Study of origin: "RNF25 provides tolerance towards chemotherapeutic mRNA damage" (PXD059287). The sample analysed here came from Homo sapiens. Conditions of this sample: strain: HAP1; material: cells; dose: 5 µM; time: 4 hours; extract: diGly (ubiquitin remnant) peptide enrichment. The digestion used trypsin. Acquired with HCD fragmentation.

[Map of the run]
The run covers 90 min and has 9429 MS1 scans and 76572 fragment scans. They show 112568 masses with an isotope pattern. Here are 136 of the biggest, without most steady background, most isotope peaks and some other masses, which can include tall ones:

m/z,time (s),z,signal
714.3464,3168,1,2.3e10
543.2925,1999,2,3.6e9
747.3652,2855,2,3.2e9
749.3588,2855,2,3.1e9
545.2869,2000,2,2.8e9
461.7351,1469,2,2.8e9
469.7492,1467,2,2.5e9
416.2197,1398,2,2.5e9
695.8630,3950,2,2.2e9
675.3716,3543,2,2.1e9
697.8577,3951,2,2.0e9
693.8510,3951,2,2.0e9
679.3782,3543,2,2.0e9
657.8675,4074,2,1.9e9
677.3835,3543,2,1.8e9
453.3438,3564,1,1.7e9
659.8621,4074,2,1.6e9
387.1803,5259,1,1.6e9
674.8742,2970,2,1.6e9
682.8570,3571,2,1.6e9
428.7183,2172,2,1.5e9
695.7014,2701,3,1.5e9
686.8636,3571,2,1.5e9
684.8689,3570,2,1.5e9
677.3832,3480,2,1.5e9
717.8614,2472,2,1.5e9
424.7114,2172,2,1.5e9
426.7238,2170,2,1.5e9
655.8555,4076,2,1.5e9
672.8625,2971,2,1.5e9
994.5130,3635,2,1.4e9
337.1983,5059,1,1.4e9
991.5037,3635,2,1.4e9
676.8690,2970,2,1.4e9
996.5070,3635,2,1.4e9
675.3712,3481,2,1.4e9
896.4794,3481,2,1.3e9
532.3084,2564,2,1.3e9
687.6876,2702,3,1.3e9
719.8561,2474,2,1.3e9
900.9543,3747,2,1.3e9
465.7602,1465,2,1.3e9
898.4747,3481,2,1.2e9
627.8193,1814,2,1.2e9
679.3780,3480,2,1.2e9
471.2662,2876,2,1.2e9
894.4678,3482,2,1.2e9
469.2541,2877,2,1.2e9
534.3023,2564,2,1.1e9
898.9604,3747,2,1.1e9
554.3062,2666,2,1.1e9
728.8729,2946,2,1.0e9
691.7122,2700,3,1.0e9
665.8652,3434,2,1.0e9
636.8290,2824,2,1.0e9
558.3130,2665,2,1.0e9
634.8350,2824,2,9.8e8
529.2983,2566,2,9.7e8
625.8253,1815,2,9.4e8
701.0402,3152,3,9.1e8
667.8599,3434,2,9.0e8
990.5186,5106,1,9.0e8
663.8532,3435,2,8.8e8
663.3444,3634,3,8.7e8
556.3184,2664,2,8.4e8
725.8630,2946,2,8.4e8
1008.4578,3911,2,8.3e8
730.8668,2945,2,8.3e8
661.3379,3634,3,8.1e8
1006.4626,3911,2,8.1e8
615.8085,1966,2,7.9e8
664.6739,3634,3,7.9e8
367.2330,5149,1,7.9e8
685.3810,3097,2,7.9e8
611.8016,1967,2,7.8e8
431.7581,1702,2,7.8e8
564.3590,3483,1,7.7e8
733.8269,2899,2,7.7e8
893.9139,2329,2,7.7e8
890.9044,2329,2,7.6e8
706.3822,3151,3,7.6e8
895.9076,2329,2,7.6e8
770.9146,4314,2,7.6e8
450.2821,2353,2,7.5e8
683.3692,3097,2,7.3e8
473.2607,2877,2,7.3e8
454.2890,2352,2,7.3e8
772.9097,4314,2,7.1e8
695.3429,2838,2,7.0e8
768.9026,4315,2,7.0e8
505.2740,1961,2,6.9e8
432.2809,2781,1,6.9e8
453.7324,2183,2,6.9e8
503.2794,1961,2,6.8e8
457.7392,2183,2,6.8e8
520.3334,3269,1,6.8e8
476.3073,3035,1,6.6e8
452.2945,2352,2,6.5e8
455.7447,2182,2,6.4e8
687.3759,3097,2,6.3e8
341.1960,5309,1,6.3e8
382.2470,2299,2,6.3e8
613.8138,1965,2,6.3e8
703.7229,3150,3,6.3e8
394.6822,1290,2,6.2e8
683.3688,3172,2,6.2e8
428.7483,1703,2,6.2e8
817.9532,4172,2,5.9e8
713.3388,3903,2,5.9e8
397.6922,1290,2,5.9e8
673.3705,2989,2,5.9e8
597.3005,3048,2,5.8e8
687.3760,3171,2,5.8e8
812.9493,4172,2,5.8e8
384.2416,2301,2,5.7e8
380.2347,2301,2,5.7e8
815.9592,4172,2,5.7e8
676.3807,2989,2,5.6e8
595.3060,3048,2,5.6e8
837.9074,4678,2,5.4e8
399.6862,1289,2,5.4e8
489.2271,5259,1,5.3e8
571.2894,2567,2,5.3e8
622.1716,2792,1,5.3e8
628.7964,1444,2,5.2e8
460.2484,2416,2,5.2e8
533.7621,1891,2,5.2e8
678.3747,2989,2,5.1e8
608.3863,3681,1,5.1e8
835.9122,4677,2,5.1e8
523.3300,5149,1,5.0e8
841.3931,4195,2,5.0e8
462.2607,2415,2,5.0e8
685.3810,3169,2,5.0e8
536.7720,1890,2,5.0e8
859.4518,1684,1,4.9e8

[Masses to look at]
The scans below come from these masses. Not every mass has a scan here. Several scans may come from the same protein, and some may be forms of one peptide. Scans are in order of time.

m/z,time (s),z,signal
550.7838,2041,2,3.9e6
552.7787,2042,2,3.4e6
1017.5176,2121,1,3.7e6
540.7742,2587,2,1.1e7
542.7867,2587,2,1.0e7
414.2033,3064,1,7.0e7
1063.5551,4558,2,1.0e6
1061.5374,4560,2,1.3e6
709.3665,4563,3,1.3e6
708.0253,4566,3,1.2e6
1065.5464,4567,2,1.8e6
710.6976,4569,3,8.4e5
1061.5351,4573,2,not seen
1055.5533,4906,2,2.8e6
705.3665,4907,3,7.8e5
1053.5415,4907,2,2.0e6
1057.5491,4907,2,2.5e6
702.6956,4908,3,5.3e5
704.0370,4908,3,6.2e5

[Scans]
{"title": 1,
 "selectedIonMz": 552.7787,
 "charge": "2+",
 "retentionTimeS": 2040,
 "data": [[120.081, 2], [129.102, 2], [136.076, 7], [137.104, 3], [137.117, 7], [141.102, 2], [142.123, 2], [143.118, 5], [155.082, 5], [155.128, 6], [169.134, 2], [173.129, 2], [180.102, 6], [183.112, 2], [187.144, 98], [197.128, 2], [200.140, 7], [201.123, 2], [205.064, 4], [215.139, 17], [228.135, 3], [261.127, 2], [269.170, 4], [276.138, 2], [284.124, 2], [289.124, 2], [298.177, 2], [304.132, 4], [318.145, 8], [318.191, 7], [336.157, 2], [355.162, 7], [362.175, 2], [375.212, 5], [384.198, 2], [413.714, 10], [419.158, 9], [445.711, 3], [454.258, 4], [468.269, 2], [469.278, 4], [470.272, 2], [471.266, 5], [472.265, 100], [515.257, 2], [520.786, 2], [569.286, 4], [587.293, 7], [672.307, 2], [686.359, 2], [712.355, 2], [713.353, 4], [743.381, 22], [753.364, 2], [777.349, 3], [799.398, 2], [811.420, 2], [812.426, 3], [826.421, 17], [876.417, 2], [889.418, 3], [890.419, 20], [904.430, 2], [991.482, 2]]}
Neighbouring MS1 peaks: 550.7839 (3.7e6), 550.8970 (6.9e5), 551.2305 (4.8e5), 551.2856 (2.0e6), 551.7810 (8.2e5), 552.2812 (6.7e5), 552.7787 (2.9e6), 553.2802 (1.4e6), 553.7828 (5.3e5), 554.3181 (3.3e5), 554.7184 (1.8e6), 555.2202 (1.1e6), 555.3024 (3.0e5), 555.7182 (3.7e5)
Peak labels:
136.076	imm. Y
137.117	y1-H2O
155.082	int(PG)
155.128	y1
187.144	a2
197.128	b2-H2O
205.064	int(M[Oxidation]G)
215.139	b2
261.127	int(LM[Oxidation])
298.177	b3-CH4SO
304.132	int(M[Oxidation]GV)
318.145	int(PGY)
318.191	y2
362.175	b3
375.212	y3
413.714	y8-CH4SO++
419.158	int(M[Oxidation]GVD)
445.711	y8++
454.258	y4-H2O
472.265	y4
569.286	y5-H2O
587.293	y5
686.359	y6
743.381	y7
826.421	y8-CH4SO
890.419	y8
Candidates, best first:
1) TLM[Oxidation]GVDPGYK[Label:13C(6)15N(2)], probability 99%

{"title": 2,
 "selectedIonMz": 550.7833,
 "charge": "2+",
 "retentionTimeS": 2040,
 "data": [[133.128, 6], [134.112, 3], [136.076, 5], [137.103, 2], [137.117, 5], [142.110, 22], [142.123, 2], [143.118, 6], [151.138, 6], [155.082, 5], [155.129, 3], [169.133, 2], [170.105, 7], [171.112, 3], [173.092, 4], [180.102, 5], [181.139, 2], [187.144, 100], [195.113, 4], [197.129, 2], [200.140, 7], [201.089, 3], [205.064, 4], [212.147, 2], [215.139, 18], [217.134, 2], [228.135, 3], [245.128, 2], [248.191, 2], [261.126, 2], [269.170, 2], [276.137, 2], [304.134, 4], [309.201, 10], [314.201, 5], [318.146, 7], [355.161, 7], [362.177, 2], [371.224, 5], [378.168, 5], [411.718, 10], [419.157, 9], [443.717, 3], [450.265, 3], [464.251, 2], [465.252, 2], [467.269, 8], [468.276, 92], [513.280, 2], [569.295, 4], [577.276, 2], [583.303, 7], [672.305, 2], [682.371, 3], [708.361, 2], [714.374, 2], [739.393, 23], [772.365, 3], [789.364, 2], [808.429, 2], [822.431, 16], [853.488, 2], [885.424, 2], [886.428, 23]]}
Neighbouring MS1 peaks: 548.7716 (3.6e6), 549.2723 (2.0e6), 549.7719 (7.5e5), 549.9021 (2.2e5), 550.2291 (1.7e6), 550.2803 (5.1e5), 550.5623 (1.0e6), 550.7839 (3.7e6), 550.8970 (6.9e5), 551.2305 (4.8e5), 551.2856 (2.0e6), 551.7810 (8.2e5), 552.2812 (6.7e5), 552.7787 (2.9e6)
Compared with scan 1, the neutral mass is about 3.99 Da lighter. Shared peaks include scan 1's b2 and b3. Shifted by that mass: that scan's y1 to 151.138, y2 to 314.201, y3 to 371.224, y4 to 468.276, y5 to 583.303.
Peak labels:
133.128	y1-H2O
134.112	y1-NH3
136.076	imm. Y
151.138	y1
155.082	int(PG)
187.144	a2
197.129	b2-H2O
205.064	int(M[Oxidation]G)
215.139	b2
261.126	int(LM[Oxidation])
304.134	int(M[Oxidation]GV)
314.201	y2
318.146	int(LM[Oxidation]G)
362.177	b3
371.224	y3
411.718	y8-CH4SO++
419.157	int(M[Oxidation]GVD)
443.717	y8++
450.265	y4-H2O
468.276	y4
569.295	b6-CH4SO
583.303	y5
682.371	y6
739.393	y7
822.431	y8-CH4SO
886.428	y8
Candidates, best first:
1) TLM[Oxidation]GVDPGYK[Label:2H(4)], probability 99%

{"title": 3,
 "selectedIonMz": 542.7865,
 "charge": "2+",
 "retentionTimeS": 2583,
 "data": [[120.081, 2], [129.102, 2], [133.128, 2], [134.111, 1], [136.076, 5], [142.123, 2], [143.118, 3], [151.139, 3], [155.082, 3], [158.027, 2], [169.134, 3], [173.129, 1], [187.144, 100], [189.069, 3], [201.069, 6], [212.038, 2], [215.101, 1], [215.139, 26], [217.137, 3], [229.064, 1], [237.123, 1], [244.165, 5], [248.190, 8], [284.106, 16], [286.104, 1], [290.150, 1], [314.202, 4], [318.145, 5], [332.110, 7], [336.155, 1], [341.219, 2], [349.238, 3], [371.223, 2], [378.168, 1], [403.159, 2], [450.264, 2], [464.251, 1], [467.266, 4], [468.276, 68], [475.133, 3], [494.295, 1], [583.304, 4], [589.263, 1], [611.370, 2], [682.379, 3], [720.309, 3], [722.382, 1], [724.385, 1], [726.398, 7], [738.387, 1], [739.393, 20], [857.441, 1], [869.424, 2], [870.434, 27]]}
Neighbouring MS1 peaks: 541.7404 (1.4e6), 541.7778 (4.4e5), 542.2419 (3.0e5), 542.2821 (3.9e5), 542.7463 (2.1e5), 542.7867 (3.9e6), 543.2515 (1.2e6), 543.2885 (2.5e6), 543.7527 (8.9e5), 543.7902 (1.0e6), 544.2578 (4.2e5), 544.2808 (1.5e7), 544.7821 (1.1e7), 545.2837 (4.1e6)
Compared with scan 2, the neutral mass is about 15.99 Da lighter. Shared peaks include that scan's b2, y1, y2, y3, y4, y5, y6 and y7. Shifted by that mass: scan 2's y8 to 870.434.
Peak labels:
133.128	y1-H2O
134.111	y1-NH3
136.076	imm. Y
151.139	y1
155.082	int(PG)
187.144	a2
189.069	int(MG)
215.101	int(VD)
215.139	b2
314.202	y2
318.145	int(PGY)
371.223	y3
450.264	y4-H2O
468.276	y4
583.304	y5
682.379	y6
739.393	y7
870.434	y8
Candidates, best first:
1) TLMGVDPGYK[Label:2H(4)], probability 99%

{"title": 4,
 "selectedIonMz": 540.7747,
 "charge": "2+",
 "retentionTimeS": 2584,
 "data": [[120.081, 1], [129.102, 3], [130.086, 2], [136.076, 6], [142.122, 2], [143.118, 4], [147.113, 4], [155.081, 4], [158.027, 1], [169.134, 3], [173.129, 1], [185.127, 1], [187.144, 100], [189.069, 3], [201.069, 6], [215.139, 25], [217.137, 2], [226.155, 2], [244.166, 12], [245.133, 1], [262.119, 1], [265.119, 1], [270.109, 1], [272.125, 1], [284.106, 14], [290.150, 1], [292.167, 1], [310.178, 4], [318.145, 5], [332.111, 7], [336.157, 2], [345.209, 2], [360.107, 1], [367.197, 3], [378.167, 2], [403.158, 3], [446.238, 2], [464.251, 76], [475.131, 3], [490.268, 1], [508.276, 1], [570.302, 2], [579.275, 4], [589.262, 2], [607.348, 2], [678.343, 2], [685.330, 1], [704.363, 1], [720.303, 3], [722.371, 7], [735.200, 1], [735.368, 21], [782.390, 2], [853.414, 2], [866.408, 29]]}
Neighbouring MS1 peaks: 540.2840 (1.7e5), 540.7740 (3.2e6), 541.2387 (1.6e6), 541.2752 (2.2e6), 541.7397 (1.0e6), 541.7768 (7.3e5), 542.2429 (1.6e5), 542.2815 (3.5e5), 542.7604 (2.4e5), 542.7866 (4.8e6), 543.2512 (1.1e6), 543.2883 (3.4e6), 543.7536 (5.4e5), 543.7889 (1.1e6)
Relative to scan 3, the neutral mass is about 4.02 Da lighter. Recurring here: that scan's b2. Moved by the same mass: scan 3's y1 to 147.113, y2 to 310.178, y3 to 367.197, y4 to 464.251, y5 to 579.275.
Peak labels:
129.102	y1-H2O
130.086	y1-NH3
136.076	imm. Y
147.113	y1
155.081	int(PG)
187.144	a2
189.069	int(MG)
215.139	b2
217.137	int(LM-CO)
245.133	int(LM)
270.109	int(DPG)
272.125	int(GVD)
292.167	y2-H2O
310.178	y2
318.145	int(PGY)
367.197	y3
446.238	y4-H2O
464.251	y4
579.275	y5
678.343	y6
735.368	y7
866.408	y8
Candidates, best first:
1) TLMGVDPGYK, probability 99%

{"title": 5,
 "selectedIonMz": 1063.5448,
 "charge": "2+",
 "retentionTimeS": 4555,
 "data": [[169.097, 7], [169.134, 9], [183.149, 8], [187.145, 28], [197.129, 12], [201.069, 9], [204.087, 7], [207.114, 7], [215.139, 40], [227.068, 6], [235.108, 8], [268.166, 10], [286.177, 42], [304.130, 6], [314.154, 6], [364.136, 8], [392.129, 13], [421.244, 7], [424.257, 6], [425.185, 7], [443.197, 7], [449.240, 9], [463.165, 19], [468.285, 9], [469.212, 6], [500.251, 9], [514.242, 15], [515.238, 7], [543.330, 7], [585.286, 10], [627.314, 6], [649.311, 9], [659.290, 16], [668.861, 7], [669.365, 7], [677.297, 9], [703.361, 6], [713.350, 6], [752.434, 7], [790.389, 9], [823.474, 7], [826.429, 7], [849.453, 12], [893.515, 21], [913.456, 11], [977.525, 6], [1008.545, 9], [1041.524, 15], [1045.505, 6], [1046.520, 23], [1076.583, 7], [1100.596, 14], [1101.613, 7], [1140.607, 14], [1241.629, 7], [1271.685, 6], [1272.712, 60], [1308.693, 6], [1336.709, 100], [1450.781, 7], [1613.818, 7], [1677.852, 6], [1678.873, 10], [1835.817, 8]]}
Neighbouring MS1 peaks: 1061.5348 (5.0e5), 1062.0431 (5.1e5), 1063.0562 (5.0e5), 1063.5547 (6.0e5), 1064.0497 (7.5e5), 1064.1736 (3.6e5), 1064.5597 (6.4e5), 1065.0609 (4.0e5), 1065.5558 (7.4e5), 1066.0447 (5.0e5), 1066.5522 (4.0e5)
Peak labels:
187.145	a2
197.129	b2-H2O
207.114	int(AY-CO)
215.139	b2
235.108	int(AY)
268.166	b3-H2O
286.177	b3
364.136	int(YC[+125.0477]-CO)
392.129	int(YC[+125.0477])
421.244	a4
424.257	int(PVVQ)
449.240	b4
463.165	int(AYC[+125.0477])
585.286	y5
659.290	b5-H2O
668.861	y12++
669.365	y12++ isotope
677.297	b5
713.350	y6
790.389	b6
826.429	y7
913.456	y8
977.525	y9-CH4SO
1041.524	y9
1076.583	y10-CH4SO
1272.712	y12-CH4SO
1336.709	y12
1677.852	y14
Candidates, best first:
1) TLAYC[+125.0477]IPVVQSLQAM[+15.9949]ESK[+4.0251], probability 90%

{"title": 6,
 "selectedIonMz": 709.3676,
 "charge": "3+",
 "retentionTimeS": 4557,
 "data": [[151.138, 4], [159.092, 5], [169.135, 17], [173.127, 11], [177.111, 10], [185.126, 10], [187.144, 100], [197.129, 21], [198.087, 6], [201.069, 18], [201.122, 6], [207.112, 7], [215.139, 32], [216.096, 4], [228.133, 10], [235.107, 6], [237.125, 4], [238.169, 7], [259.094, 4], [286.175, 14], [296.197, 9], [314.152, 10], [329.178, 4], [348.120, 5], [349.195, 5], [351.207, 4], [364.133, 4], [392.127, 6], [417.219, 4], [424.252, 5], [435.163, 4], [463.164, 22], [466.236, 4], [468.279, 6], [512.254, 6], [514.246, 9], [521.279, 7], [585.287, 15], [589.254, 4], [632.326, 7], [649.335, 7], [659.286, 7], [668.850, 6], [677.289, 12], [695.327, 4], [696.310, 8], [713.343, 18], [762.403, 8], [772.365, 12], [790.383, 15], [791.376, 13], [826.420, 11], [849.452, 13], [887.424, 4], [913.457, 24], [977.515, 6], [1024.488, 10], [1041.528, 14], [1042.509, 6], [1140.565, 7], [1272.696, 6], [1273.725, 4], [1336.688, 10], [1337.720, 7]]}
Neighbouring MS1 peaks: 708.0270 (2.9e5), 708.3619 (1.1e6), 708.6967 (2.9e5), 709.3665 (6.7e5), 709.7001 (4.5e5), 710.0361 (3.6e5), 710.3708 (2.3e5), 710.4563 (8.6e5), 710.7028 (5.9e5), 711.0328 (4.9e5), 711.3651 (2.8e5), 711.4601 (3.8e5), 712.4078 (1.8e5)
Same neutral mass as scan 5, in a different charge state and at about the same time. Recurring here: scan 5's b6, y5, y6, y7, y8, y9, y12 and y12++.
Peak labels:
151.138	y1
173.127	int(SL-CO)
185.126	int(LA)
187.144	a2
197.129	b2-H2O
198.087	int(QS-H2O)
201.122	int(SL)
207.112	int(AY-CO)
215.139	b2
216.096	int(QS)
228.133	int(VQ)
235.107	int(AY)
238.169	y2
286.175	b3
296.197	int(PVV)
329.178	int(QSL)
348.120	int(AM[+15.9949]E)
364.133	int(YC[+125.0477]-CO)
392.127	int(YC[+125.0477])
424.252	int(PVVQ)
463.164	int(AYC[+125.0477])
512.254	y9-H2O++
514.246	y4
585.287	y5
659.286	b5-H2O
668.850	y12++
677.289	b5
695.327	y6-H2O
696.310	y6-NH3
713.343	y6
772.365	b6-H2O
790.383	b6
826.420	y7
887.424	b7
913.457	y8
977.515	y9-CH4SO
1024.488	y9-NH3
1041.528	y9
1140.565	y10
1336.688	y12
Candidates, best first:
1) TLAYC[+125.0477]IPVVQSLQAM[+15.9949]ESK[+4.0251], probability 90%

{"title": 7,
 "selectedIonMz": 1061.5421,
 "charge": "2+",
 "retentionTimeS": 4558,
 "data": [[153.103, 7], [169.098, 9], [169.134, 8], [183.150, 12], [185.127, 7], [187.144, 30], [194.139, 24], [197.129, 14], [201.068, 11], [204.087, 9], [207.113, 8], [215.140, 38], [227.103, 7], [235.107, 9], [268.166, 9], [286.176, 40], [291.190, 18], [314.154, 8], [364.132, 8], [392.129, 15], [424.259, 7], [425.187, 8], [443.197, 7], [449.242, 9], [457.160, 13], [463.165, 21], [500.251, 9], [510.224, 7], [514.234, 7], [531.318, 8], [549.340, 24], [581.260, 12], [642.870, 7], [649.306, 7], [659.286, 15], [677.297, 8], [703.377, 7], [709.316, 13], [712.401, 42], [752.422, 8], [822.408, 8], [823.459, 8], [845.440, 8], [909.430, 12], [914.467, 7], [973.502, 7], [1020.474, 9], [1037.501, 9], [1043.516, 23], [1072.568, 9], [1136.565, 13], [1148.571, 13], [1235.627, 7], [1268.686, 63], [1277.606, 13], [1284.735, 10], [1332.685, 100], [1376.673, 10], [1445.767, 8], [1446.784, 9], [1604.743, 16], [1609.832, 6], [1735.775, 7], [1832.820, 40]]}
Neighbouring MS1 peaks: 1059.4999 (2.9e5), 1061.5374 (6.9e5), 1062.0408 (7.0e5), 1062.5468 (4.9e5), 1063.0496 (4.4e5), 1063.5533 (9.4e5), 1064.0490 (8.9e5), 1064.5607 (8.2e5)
Relative to scan 5, this peptide measures about 4.01 Da lighter. The peaks in common include scan 5's b2, b3, b4 and b5. Shifted by that mass: that scan's y7 to 822.408, y8 to 909.430, y9 to 1037.501, y12 to 1332.685.
Peak labels:
187.144	a2
197.129	b2-H2O
215.140	b2
268.166	b3-H2O
286.176	b3
424.259	int(PVVQ)
449.242	b4
463.165	int(AYC[+125.0477])
510.224	y4
581.260	y5
649.306	a5
659.286	b5-H2O
677.297	b5
709.316	y6
822.408	y7
845.440	y8-CH4SO
909.430	y8
973.502	y9-CH4SO
1020.474	y9-NH3
1037.501	y9
1072.568	y10-CH4SO
1136.565	y10
1235.627	y11
1268.686	y12-CH4SO
1332.685	y12
1445.767	y13
1609.832	y14-CH4SO
Candidates, best first:
1) TLAYC[+125.0477]IPVVQSLQAM[+15.9949]ESK, probability 90%

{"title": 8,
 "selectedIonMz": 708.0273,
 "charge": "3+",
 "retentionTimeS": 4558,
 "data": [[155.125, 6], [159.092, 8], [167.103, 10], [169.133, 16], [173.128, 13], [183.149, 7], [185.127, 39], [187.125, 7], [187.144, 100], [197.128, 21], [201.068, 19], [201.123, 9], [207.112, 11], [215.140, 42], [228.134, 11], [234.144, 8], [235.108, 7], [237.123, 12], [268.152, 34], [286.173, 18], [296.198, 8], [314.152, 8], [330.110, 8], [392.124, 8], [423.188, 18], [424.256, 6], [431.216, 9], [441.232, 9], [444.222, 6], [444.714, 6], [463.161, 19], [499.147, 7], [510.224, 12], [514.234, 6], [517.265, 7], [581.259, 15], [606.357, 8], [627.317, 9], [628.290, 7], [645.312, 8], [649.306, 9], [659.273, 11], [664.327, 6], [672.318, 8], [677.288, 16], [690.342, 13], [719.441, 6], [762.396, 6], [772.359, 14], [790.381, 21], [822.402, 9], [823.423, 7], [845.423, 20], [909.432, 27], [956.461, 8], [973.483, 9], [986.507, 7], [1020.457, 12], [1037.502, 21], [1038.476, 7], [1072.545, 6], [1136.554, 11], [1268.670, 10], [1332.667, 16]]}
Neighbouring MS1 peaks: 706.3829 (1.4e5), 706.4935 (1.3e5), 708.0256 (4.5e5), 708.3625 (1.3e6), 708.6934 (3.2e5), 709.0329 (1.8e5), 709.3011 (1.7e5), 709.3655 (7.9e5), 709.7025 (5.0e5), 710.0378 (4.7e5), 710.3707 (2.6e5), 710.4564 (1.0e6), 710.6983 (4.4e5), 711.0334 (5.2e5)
The same neutral mass as scan 7, at another charge and at about the same time. The peaks in common include that scan's b5, y4, y5, y7, y8, y9, y10 and y12.
Peak labels:
173.128	int(SL-CO)
185.127	int(LA)
187.144	a2
197.128	b2-H2O
201.123	int(SL)
207.112	int(AY-CO)
215.140	b2
228.134	int(VQ)
234.144	y2
235.108	int(AY)
286.173	b3
296.198	int(PVV)
392.124	int(YC[+125.0477])
424.256	int(PVVQ)
463.161	int(AYC[+125.0477])
510.224	y4
581.259	y5
659.273	b5-H2O
677.288	b5
772.359	b6-H2O
790.381	b6
822.402	y7
909.432	y8
986.507	b8
1020.457	y9-NH3
1037.502	y9
1136.554	y10
1332.667	y12
Candidates, best first:
1) TLAYC[+125.0477]IPVVQSLQAM[+15.9949]ESK, probability 90%

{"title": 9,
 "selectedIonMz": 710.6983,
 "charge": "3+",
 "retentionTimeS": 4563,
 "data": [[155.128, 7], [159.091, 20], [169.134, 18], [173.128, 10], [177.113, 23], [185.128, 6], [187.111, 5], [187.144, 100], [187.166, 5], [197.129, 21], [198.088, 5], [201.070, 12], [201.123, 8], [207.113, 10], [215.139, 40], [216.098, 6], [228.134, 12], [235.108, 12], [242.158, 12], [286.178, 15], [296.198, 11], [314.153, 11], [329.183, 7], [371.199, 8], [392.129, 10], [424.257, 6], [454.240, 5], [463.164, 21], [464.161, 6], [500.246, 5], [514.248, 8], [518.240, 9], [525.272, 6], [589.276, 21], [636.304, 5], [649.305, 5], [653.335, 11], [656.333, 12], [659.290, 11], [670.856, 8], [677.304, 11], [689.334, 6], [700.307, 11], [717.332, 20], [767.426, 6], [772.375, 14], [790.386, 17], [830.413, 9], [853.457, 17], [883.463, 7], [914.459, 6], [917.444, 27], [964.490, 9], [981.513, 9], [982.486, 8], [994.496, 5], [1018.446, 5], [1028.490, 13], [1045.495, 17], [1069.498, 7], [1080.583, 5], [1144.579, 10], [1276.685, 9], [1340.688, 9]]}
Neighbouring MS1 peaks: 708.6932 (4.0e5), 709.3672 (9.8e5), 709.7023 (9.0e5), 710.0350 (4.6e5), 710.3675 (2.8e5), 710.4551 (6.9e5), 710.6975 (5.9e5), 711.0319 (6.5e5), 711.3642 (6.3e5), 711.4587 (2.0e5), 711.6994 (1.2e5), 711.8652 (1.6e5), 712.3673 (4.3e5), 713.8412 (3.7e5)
Compared with scan 7, this peptide measures about 8.00 Da heavier. Recurring here: scan 7's b2, b3 and b5. Moved by the same mass: that scan's y4 to 518.240, y5 to 589.276, y6 to 717.332, y7 to 830.413, y8 to 917.444.
Peak labels:
155.128	y1
173.128	int(SL-CO)
185.128	int(LA)
187.144	a2
197.129	b2-H2O
198.088	int(QS-H2O)
201.123	int(SL)
207.113	int(AY-CO)
215.139	b2
216.098	int(QS)
228.134	int(VQ)
235.108	int(AY)
242.158	y2
286.178	b3
296.198	int(PVV)
329.183	int(QSL)
371.199	y3
392.129	int(YC[+125.0477])
424.257	int(PVVQ)
454.240	y4-CH4SO
463.164	int(AYC[+125.0477])
514.248	y9-H2O++
518.240	y4
589.276	y5
649.305	a5
653.335	y6-CH4SO
659.290	b5-H2O
670.856	y12++
677.304	b5
700.307	y6-NH3
717.332	y6
772.375	b6-H2O
790.386	b6
830.413	y7
853.457	y8-CH4SO
914.459	y15-NH3++
917.444	y8
981.513	y9-CH4SO
1028.490	y9-NH3
1045.495	y9
1080.583	y10-CH4SO
1144.579	y10
1340.688	y12
Candidates, best first:
1) TLAYC[+125.0477]IPVVQSLQAM[+15.9949]ESK[+8.0142], probability 90%

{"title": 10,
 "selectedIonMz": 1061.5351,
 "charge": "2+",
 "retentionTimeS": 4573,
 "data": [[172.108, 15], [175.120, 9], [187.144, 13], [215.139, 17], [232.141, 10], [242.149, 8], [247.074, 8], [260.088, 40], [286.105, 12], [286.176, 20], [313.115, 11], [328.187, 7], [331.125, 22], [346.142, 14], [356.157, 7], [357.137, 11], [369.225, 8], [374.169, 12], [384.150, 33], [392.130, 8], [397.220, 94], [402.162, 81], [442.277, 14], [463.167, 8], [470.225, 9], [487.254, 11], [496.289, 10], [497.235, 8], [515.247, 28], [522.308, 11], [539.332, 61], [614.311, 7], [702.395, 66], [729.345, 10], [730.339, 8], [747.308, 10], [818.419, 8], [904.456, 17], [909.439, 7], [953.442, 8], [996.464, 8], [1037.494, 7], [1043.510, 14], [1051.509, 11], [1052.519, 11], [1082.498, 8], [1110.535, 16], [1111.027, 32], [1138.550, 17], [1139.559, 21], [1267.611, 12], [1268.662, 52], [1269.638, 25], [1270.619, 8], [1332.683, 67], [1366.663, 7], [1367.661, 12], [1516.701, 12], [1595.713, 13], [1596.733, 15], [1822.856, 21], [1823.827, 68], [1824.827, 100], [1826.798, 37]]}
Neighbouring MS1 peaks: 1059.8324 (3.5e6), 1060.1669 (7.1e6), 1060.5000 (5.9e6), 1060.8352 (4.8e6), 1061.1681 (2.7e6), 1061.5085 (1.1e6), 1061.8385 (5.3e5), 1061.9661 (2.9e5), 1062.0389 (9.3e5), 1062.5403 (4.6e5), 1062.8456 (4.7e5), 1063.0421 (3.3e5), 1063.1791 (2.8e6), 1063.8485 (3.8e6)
Same neutral mass as scan 8, in a different charge state and at about the same time. Recurring here: scan 8's b2, b3, y8, y9 and y12.
Peak labels:
187.144	a2
215.139	b2
286.176	b3
909.439	y8
1037.494	y9
1052.519	precursor-H2O++
1332.683	y12
Candidates, best first:
1) TLAYC[+125.0477]IPVVQSLQAM[+15.9949]ESK, probability 90%

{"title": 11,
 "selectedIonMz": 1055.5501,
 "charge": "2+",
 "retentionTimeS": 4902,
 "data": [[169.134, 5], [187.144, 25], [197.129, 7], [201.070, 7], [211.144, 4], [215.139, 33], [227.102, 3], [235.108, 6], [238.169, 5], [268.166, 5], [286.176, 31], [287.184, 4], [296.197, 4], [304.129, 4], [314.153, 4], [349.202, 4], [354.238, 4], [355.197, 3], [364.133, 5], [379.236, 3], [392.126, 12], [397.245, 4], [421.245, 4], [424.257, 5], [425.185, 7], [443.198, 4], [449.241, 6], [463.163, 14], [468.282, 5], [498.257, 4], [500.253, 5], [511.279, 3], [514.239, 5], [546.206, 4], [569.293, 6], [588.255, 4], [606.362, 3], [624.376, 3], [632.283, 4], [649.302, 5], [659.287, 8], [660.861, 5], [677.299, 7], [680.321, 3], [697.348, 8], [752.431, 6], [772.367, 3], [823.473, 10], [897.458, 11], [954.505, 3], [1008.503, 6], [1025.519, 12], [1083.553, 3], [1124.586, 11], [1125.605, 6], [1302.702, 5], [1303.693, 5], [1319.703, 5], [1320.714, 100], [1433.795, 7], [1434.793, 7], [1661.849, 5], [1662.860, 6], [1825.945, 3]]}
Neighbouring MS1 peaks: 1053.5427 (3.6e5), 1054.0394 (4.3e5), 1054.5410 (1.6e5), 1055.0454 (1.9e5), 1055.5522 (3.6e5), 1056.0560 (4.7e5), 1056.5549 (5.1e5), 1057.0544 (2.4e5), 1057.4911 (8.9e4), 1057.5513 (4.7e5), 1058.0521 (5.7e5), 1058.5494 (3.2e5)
Against scan 5, this peptide measures about 15.99 Da lighter. Recurring here: that scan's b2, b3, b4 and b5. Shifted by that mass: scan 5's y5 to 569.293, y6 to 697.348, y8 to 897.458, y9 to 1025.519, y12 to 1320.714.
Peak labels:
187.144	a2
197.129	b2-H2O
211.144	int(IP)
215.139	b2
235.108	int(AY)
238.169	y2
268.166	b3-H2O
286.176	b3
296.197	int(PVV)
349.202	y3-H2O
364.133	int(YC[+125.0477]-CO)
392.126	int(YC[+125.0477])
421.245	a4
424.257	int(PVVQ)
449.241	b4
463.163	int(AYC[+125.0477])
498.257	y4
569.293	y5
649.302	a5
659.287	b5-H2O
660.861	y12++
677.299	b5
680.321	y6-NH3
697.348	y6
772.367	b6-H2O
897.458	y8
1008.503	y9-NH3
1025.519	y9
1124.586	y10
1302.702	y12-H2O
1303.693	y12-NH3
1320.714	y12
1433.795	y13
1434.793	y13 isotope
1661.849	y14
1662.860	y14 isotope
Candidates, best first:
1) TLAYC[+125.0477]IPVVQSLQAMESK[+4.0251], probability 90%

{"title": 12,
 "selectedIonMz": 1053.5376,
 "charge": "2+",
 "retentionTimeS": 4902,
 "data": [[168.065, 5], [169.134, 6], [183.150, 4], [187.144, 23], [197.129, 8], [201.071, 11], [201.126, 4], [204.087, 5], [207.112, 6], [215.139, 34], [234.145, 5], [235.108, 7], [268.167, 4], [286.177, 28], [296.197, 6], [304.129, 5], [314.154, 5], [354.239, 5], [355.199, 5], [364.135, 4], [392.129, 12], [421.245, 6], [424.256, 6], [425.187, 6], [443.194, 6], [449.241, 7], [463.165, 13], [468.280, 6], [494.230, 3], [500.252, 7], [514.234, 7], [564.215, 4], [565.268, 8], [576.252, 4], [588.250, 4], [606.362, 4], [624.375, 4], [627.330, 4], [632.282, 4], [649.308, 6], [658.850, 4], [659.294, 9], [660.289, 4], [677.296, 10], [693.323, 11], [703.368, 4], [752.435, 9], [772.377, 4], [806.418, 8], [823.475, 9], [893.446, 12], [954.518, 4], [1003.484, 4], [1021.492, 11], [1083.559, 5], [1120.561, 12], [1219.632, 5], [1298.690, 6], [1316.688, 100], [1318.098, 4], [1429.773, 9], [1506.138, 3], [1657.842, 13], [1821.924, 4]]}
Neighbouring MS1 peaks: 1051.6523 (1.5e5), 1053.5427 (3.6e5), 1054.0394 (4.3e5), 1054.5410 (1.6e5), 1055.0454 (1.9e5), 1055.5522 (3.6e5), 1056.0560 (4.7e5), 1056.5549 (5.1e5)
Relative to scan 11, this peptide measures about 4.02 Da lighter. Recurring here: scan 11's b2, b3, b4 and b5. Moved by the same mass: that scan's y2 to 234.145, y4 to 494.230, y5 to 565.268, y6 to 693.323, y8 to 893.446.
Peak labels:
187.144	a2
197.129	b2-H2O
207.112	int(AY-CO)
215.139	b2
234.145	y2
235.108	int(AY)
268.167	b3-H2O
286.177	b3
296.197	int(PVV)
364.135	int(YC[+125.0477]-CO)
392.129	int(YC[+125.0477])
421.245	a4
424.256	int(PVVQ)
449.241	b4
463.165	int(AYC[+125.0477])
494.230	y4
565.268	y5
576.252	int(LAYC[+125.0477])
624.375	int(PVVQSL)
658.850	y12++
659.294	b5-H2O
677.296	b5
693.323	y6
772.377	b6-H2O
806.418	y7
893.446	y8
1003.484	y9-H2O
1021.492	y9
1120.561	y10
1219.632	y11
1298.690	y12-H2O
1316.688	y12
1429.773	y13
1657.842	y14
Candidates, best first:
1) TLAYC[+125.0477]IPVVQSLQAMESK, probability 90%

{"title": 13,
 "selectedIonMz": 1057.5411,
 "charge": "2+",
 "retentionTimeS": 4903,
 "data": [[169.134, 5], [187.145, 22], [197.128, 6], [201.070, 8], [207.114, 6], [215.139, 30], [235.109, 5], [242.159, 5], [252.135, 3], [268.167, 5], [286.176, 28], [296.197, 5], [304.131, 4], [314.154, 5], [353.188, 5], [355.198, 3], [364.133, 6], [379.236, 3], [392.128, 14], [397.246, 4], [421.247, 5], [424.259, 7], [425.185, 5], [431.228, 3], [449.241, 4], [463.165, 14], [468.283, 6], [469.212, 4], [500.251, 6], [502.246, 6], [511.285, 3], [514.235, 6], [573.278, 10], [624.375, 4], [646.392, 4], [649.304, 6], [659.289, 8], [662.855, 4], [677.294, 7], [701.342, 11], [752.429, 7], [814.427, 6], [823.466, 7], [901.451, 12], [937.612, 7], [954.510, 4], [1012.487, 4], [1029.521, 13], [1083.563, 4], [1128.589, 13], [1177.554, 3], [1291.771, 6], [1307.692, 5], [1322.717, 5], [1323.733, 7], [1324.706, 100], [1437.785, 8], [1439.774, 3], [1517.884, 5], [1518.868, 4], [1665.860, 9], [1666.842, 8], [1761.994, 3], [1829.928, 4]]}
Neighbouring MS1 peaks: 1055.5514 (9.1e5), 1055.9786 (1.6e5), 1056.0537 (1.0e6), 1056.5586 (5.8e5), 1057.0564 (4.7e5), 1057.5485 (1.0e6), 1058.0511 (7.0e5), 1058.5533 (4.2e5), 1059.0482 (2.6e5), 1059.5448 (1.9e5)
Compared with scan 12, this peptide measures about 8.01 Da heavier. Recurring here: scan 12's b2, b3, b4 and b5. Shifted by that mass: scan 12's y2 to 242.159, y4 to 502.246, y5 to 573.278, y6 to 701.342, y7 to 814.427.
Peak labels:
187.145	a2
197.128	b2-H2O
207.114	int(AY-CO)
215.139	b2
235.109	int(AY)
242.159	y2
268.167	b3-H2O
286.176	b3
296.197	int(PVV)
353.188	y3-H2O
364.133	int(YC[+125.0477]-CO)
392.128	int(YC[+125.0477])
421.247	a4
424.259	int(PVVQ)
431.228	b4-H2O
449.241	b4
463.165	int(AYC[+125.0477])
502.246	y4
511.285	int(PVVQS)
573.278	y5
624.375	int(PVVQSL)
649.304	a5
659.289	b5-H2O
662.855	y12++
677.294	b5
701.342	y6
814.427	y7
901.451	y8
1012.487	y9-NH3
1029.521	y9
1128.589	y10
1307.692	y12-NH3
1324.706	y12
1437.785	y13
1665.860	y14
Candidates, best first:
1) TLAYC[+125.0477]IPVVQSLQAMESK[+8.0142], probability 90%

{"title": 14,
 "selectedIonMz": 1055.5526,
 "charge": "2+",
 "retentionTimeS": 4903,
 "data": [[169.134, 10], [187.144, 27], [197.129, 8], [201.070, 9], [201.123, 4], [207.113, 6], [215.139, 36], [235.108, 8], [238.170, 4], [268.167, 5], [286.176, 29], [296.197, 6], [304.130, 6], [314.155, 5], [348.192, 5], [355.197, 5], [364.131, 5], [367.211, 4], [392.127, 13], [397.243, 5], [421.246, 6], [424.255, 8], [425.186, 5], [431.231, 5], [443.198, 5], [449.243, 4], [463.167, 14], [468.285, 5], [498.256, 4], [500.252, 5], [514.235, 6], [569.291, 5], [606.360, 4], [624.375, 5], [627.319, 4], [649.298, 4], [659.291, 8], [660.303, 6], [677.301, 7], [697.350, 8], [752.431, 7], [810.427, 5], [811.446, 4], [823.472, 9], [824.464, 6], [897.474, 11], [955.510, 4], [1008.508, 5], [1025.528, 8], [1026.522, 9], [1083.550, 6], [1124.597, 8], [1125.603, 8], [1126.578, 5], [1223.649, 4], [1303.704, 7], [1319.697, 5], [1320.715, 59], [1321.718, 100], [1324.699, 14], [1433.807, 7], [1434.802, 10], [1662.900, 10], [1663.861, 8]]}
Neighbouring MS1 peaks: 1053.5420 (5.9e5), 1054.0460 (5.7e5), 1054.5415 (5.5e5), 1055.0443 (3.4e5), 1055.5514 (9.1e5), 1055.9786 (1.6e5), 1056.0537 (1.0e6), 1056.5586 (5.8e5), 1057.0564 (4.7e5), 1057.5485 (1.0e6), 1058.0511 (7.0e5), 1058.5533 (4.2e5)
The same precursor as scan 11 and at about the same time. Shared peaks include scan 11's y4, y5, y6, y8, y9, y10, y12 and y13.
Peak labels:
187.144	a2
197.129	b2-H2O
201.123	int(SL)
207.113	int(AY-CO)
215.139	b2
235.108	int(AY)
238.170	y2
268.167	b3-H2O
286.176	b3
296.197	int(PVV)
348.192	int(LAY)
364.131	int(YC[+125.0477]-CO)
367.211	y3
392.127	int(YC[+125.0477])
421.246	a4
424.255	int(PVVQ)
431.231	b4-H2O
449.243	b4
463.167	int(AYC[+125.0477])
498.256	y4
569.291	y5
624.375	int(PVVQSL)
649.298	a5
659.291	b5-H2O
677.301	b5
697.350	y6
810.427	y7
897.474	y8
1008.508	y9-NH3
1025.528	y9
1124.597	y10
1125.603	y10 isotope
1223.649	y11
1303.704	y12-NH3
1320.715	y12
1433.807	y13
1434.802	y13 isotope
Candidates, best first:
1) TLAYC[+125.0477]IPVVQSLQAMESK[+4.0251], probability 90%

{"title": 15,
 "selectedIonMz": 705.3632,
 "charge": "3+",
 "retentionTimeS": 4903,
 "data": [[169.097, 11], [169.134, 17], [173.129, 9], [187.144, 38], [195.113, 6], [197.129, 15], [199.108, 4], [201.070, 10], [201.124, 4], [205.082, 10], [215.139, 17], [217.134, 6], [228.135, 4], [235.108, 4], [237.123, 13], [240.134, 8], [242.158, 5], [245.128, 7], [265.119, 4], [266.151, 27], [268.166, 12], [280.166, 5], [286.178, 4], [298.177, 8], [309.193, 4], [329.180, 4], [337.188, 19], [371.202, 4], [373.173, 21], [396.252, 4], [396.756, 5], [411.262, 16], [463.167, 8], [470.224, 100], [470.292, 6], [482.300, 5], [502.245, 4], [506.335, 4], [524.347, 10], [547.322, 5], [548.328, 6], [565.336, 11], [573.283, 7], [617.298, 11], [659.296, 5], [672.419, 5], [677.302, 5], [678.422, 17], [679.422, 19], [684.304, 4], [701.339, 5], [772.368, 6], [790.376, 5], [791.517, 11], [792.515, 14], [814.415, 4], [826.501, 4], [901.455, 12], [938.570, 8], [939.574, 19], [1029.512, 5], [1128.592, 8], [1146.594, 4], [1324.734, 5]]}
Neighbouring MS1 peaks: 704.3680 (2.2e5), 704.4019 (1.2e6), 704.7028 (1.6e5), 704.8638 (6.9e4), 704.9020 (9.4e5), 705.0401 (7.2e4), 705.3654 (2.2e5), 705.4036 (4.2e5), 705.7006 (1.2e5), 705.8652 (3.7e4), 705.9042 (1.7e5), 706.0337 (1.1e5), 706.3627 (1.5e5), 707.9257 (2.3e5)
The same neutral mass as scan 13, at another charge and at about the same time. Shared peaks include that scan's y2, y4, y5, y6, y7, y8, y9 and y10.
Peak labels:
187.144	a2
197.129	b2-H2O
215.139	b2
242.158	y2
268.166	b3-H2O
286.178	b3
329.180	int(QSL)
371.202	y3
463.167	int(AYC[+125.0477])
502.245	y4
573.283	y5
659.296	b5-H2O
677.302	b5
684.304	y6-NH3
701.339	y6
772.368	b6-H2O
790.376	b6
814.415	y7
901.455	y8
1029.512	y9
1128.592	y10
Candidates, best first:
1) TLAYC[+125.0477]IPVVQSLQAMESK[+8.0142], probability 90%

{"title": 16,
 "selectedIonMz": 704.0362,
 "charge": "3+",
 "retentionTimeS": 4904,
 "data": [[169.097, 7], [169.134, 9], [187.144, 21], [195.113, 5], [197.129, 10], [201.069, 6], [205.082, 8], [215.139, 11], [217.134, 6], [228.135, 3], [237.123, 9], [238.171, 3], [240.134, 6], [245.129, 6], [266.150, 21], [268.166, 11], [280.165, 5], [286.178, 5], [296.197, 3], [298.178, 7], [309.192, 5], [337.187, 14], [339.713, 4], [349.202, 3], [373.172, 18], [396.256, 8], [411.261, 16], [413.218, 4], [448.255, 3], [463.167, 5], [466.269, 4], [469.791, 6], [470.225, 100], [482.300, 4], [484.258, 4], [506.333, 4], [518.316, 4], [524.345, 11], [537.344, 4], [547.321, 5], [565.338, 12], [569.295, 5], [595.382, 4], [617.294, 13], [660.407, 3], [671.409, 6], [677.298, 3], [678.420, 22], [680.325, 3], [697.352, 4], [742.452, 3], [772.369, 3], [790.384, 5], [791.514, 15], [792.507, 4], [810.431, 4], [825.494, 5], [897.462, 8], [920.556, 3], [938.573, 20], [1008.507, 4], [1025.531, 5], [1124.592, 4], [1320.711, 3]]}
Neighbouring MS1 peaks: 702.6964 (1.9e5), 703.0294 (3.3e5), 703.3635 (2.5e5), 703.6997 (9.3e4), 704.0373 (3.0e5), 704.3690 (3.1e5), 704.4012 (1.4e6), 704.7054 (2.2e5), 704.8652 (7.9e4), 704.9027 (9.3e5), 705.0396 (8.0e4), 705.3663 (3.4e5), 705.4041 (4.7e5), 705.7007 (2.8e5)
Same neutral mass as scan 11, in a different charge state and at about the same time. Recurring here: that scan's b5, y2, y5, y6, y8, y9, y10 and y12.
Peak labels:
187.144	a2
197.129	b2-H2O
215.139	b2
238.171	y2
268.166	b3-H2O
286.178	b3
296.197	int(PVV)
349.202	y3-H2O
463.167	int(AYC[+125.0477])
569.295	y5
677.298	b5
680.325	y6-NH3
697.352	y6
772.369	b6-H2O
790.384	b6
810.431	y7
897.462	y8
1008.507	y9-NH3
1025.531	y9
1124.592	y10
1320.711	y12
Candidates, best first:
1) TLAYC[+125.0477]IPVVQSLQAMESK[+4.0251], probability 90%

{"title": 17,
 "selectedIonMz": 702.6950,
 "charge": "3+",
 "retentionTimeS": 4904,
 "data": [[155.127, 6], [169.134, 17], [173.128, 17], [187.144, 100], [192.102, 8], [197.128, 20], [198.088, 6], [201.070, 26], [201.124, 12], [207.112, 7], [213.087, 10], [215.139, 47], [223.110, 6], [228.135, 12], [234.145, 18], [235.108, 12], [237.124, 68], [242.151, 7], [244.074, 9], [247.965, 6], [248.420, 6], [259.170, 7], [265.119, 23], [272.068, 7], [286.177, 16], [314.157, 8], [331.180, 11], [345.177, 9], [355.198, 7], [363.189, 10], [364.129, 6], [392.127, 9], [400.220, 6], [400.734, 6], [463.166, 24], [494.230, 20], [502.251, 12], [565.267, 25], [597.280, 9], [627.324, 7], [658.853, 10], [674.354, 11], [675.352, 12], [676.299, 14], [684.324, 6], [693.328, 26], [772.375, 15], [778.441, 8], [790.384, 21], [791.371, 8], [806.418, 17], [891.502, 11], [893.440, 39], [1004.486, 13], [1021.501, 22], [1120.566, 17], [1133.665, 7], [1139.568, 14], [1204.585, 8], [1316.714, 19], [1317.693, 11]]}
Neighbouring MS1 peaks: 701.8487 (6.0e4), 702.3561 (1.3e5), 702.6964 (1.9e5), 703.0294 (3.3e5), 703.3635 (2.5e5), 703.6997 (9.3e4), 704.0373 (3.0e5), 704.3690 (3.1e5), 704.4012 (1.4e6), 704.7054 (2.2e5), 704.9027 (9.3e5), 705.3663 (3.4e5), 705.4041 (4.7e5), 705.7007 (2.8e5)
Same neutral mass as scan 12, in a different charge state and at about the same time. Shared peaks include that scan's y4, y5, y6, y7, y8, y9, y10 and y12++.
Peak labels:
173.128	int(SL-CO)
187.144	a2
197.128	b2-H2O
201.124	int(SL)
207.112	int(AY-CO)
215.139	b2
228.135	int(VQ)
234.145	y2
235.108	int(AY)
242.151	int(LQ)
286.177	b3
345.177	y3-H2O
363.189	y3
392.127	int(YC[+125.0477])
400.220	int(SLQA)
463.166	int(AYC[+125.0477])
494.230	y4
502.251	y9-H2O++
565.267	y5
658.853	y12++
676.299	y6-NH3
693.328	y6
772.375	b6-H2O
790.384	b6
806.418	y7
893.440	y8
1004.486	y9-NH3
1021.501	y9
1120.566	y10
Candidates, best first:
1) TLAYC[+125.0477]IPVVQSLQAMESK, probability 90%

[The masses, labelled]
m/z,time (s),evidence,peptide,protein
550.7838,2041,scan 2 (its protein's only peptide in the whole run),TLM[Oxidation]GVDPGYK[Label:2H(4)],SRBD1 (rests on one peptide)
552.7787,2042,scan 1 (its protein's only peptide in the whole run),TLM[Oxidation]GVDPGYK[Label:13C(6)15N(2)],SRBD1 (rests on one peptide)
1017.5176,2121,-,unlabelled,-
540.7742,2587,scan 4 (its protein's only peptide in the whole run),TLMGVDPGYK,SRBD1 (rests on one peptide)
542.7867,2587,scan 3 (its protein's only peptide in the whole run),TLMGVDPGYK[Label:2H(4)],SRBD1 (rests on one peptide)
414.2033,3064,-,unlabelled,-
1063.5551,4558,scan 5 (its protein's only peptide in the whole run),TLAYC[+125.0477]IPVVQSLQAM[+15.9949]ESK[+4.0251],DDX31 (rests on one peptide)
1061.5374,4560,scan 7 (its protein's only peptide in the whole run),TLAYC[+125.0477]IPVVQSLQAM[+15.9949]ESK,DDX31 (rests on one peptide)
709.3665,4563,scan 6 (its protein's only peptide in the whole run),TLAYC[+125.0477]IPVVQSLQAM[+15.9949]ESK[+4.0251],DDX31 (rests on one peptide)
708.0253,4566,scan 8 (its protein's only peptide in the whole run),TLAYC[+125.0477]IPVVQSLQAM[+15.9949]ESK,DDX31 (rests on one peptide)
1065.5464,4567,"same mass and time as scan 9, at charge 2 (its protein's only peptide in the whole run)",TLAYC[+125.0477]IPVVQSLQAM[+15.9949]ESK[+8.0142],DDX31 (rests on one peptide)
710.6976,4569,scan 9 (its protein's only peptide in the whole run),TLAYC[+125.0477]IPVVQSLQAM[+15.9949]ESK[+8.0142],DDX31 (rests on one peptide)
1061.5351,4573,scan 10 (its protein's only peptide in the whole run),TLAYC[+125.0477]IPVVQSLQAM[+15.9949]ESK,DDX31 (rests on one peptide)
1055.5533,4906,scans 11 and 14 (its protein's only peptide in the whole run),TLAYC[+125.0477]IPVVQSLQAMESK[+4.0251],DDX31 (rests on one peptide)
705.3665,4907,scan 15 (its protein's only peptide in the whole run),TLAYC[+125.0477]IPVVQSLQAMESK[+8.0142],DDX31 (rests on one peptide)
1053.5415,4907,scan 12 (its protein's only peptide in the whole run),TLAYC[+125.0477]IPVVQSLQAMESK,DDX31 (rests on one peptide)
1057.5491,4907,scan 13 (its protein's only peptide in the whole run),TLAYC[+125.0477]IPVVQSLQAMESK[+8.0142],DDX31 (rests on one peptide)
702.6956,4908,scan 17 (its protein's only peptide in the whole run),TLAYC[+125.0477]IPVVQSLQAMESK,DDX31 (rests on one peptide)
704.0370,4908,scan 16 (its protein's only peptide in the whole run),TLAYC[+125.0477]IPVVQSLQAMESK[+4.0251],DDX31 (rests on one peptide)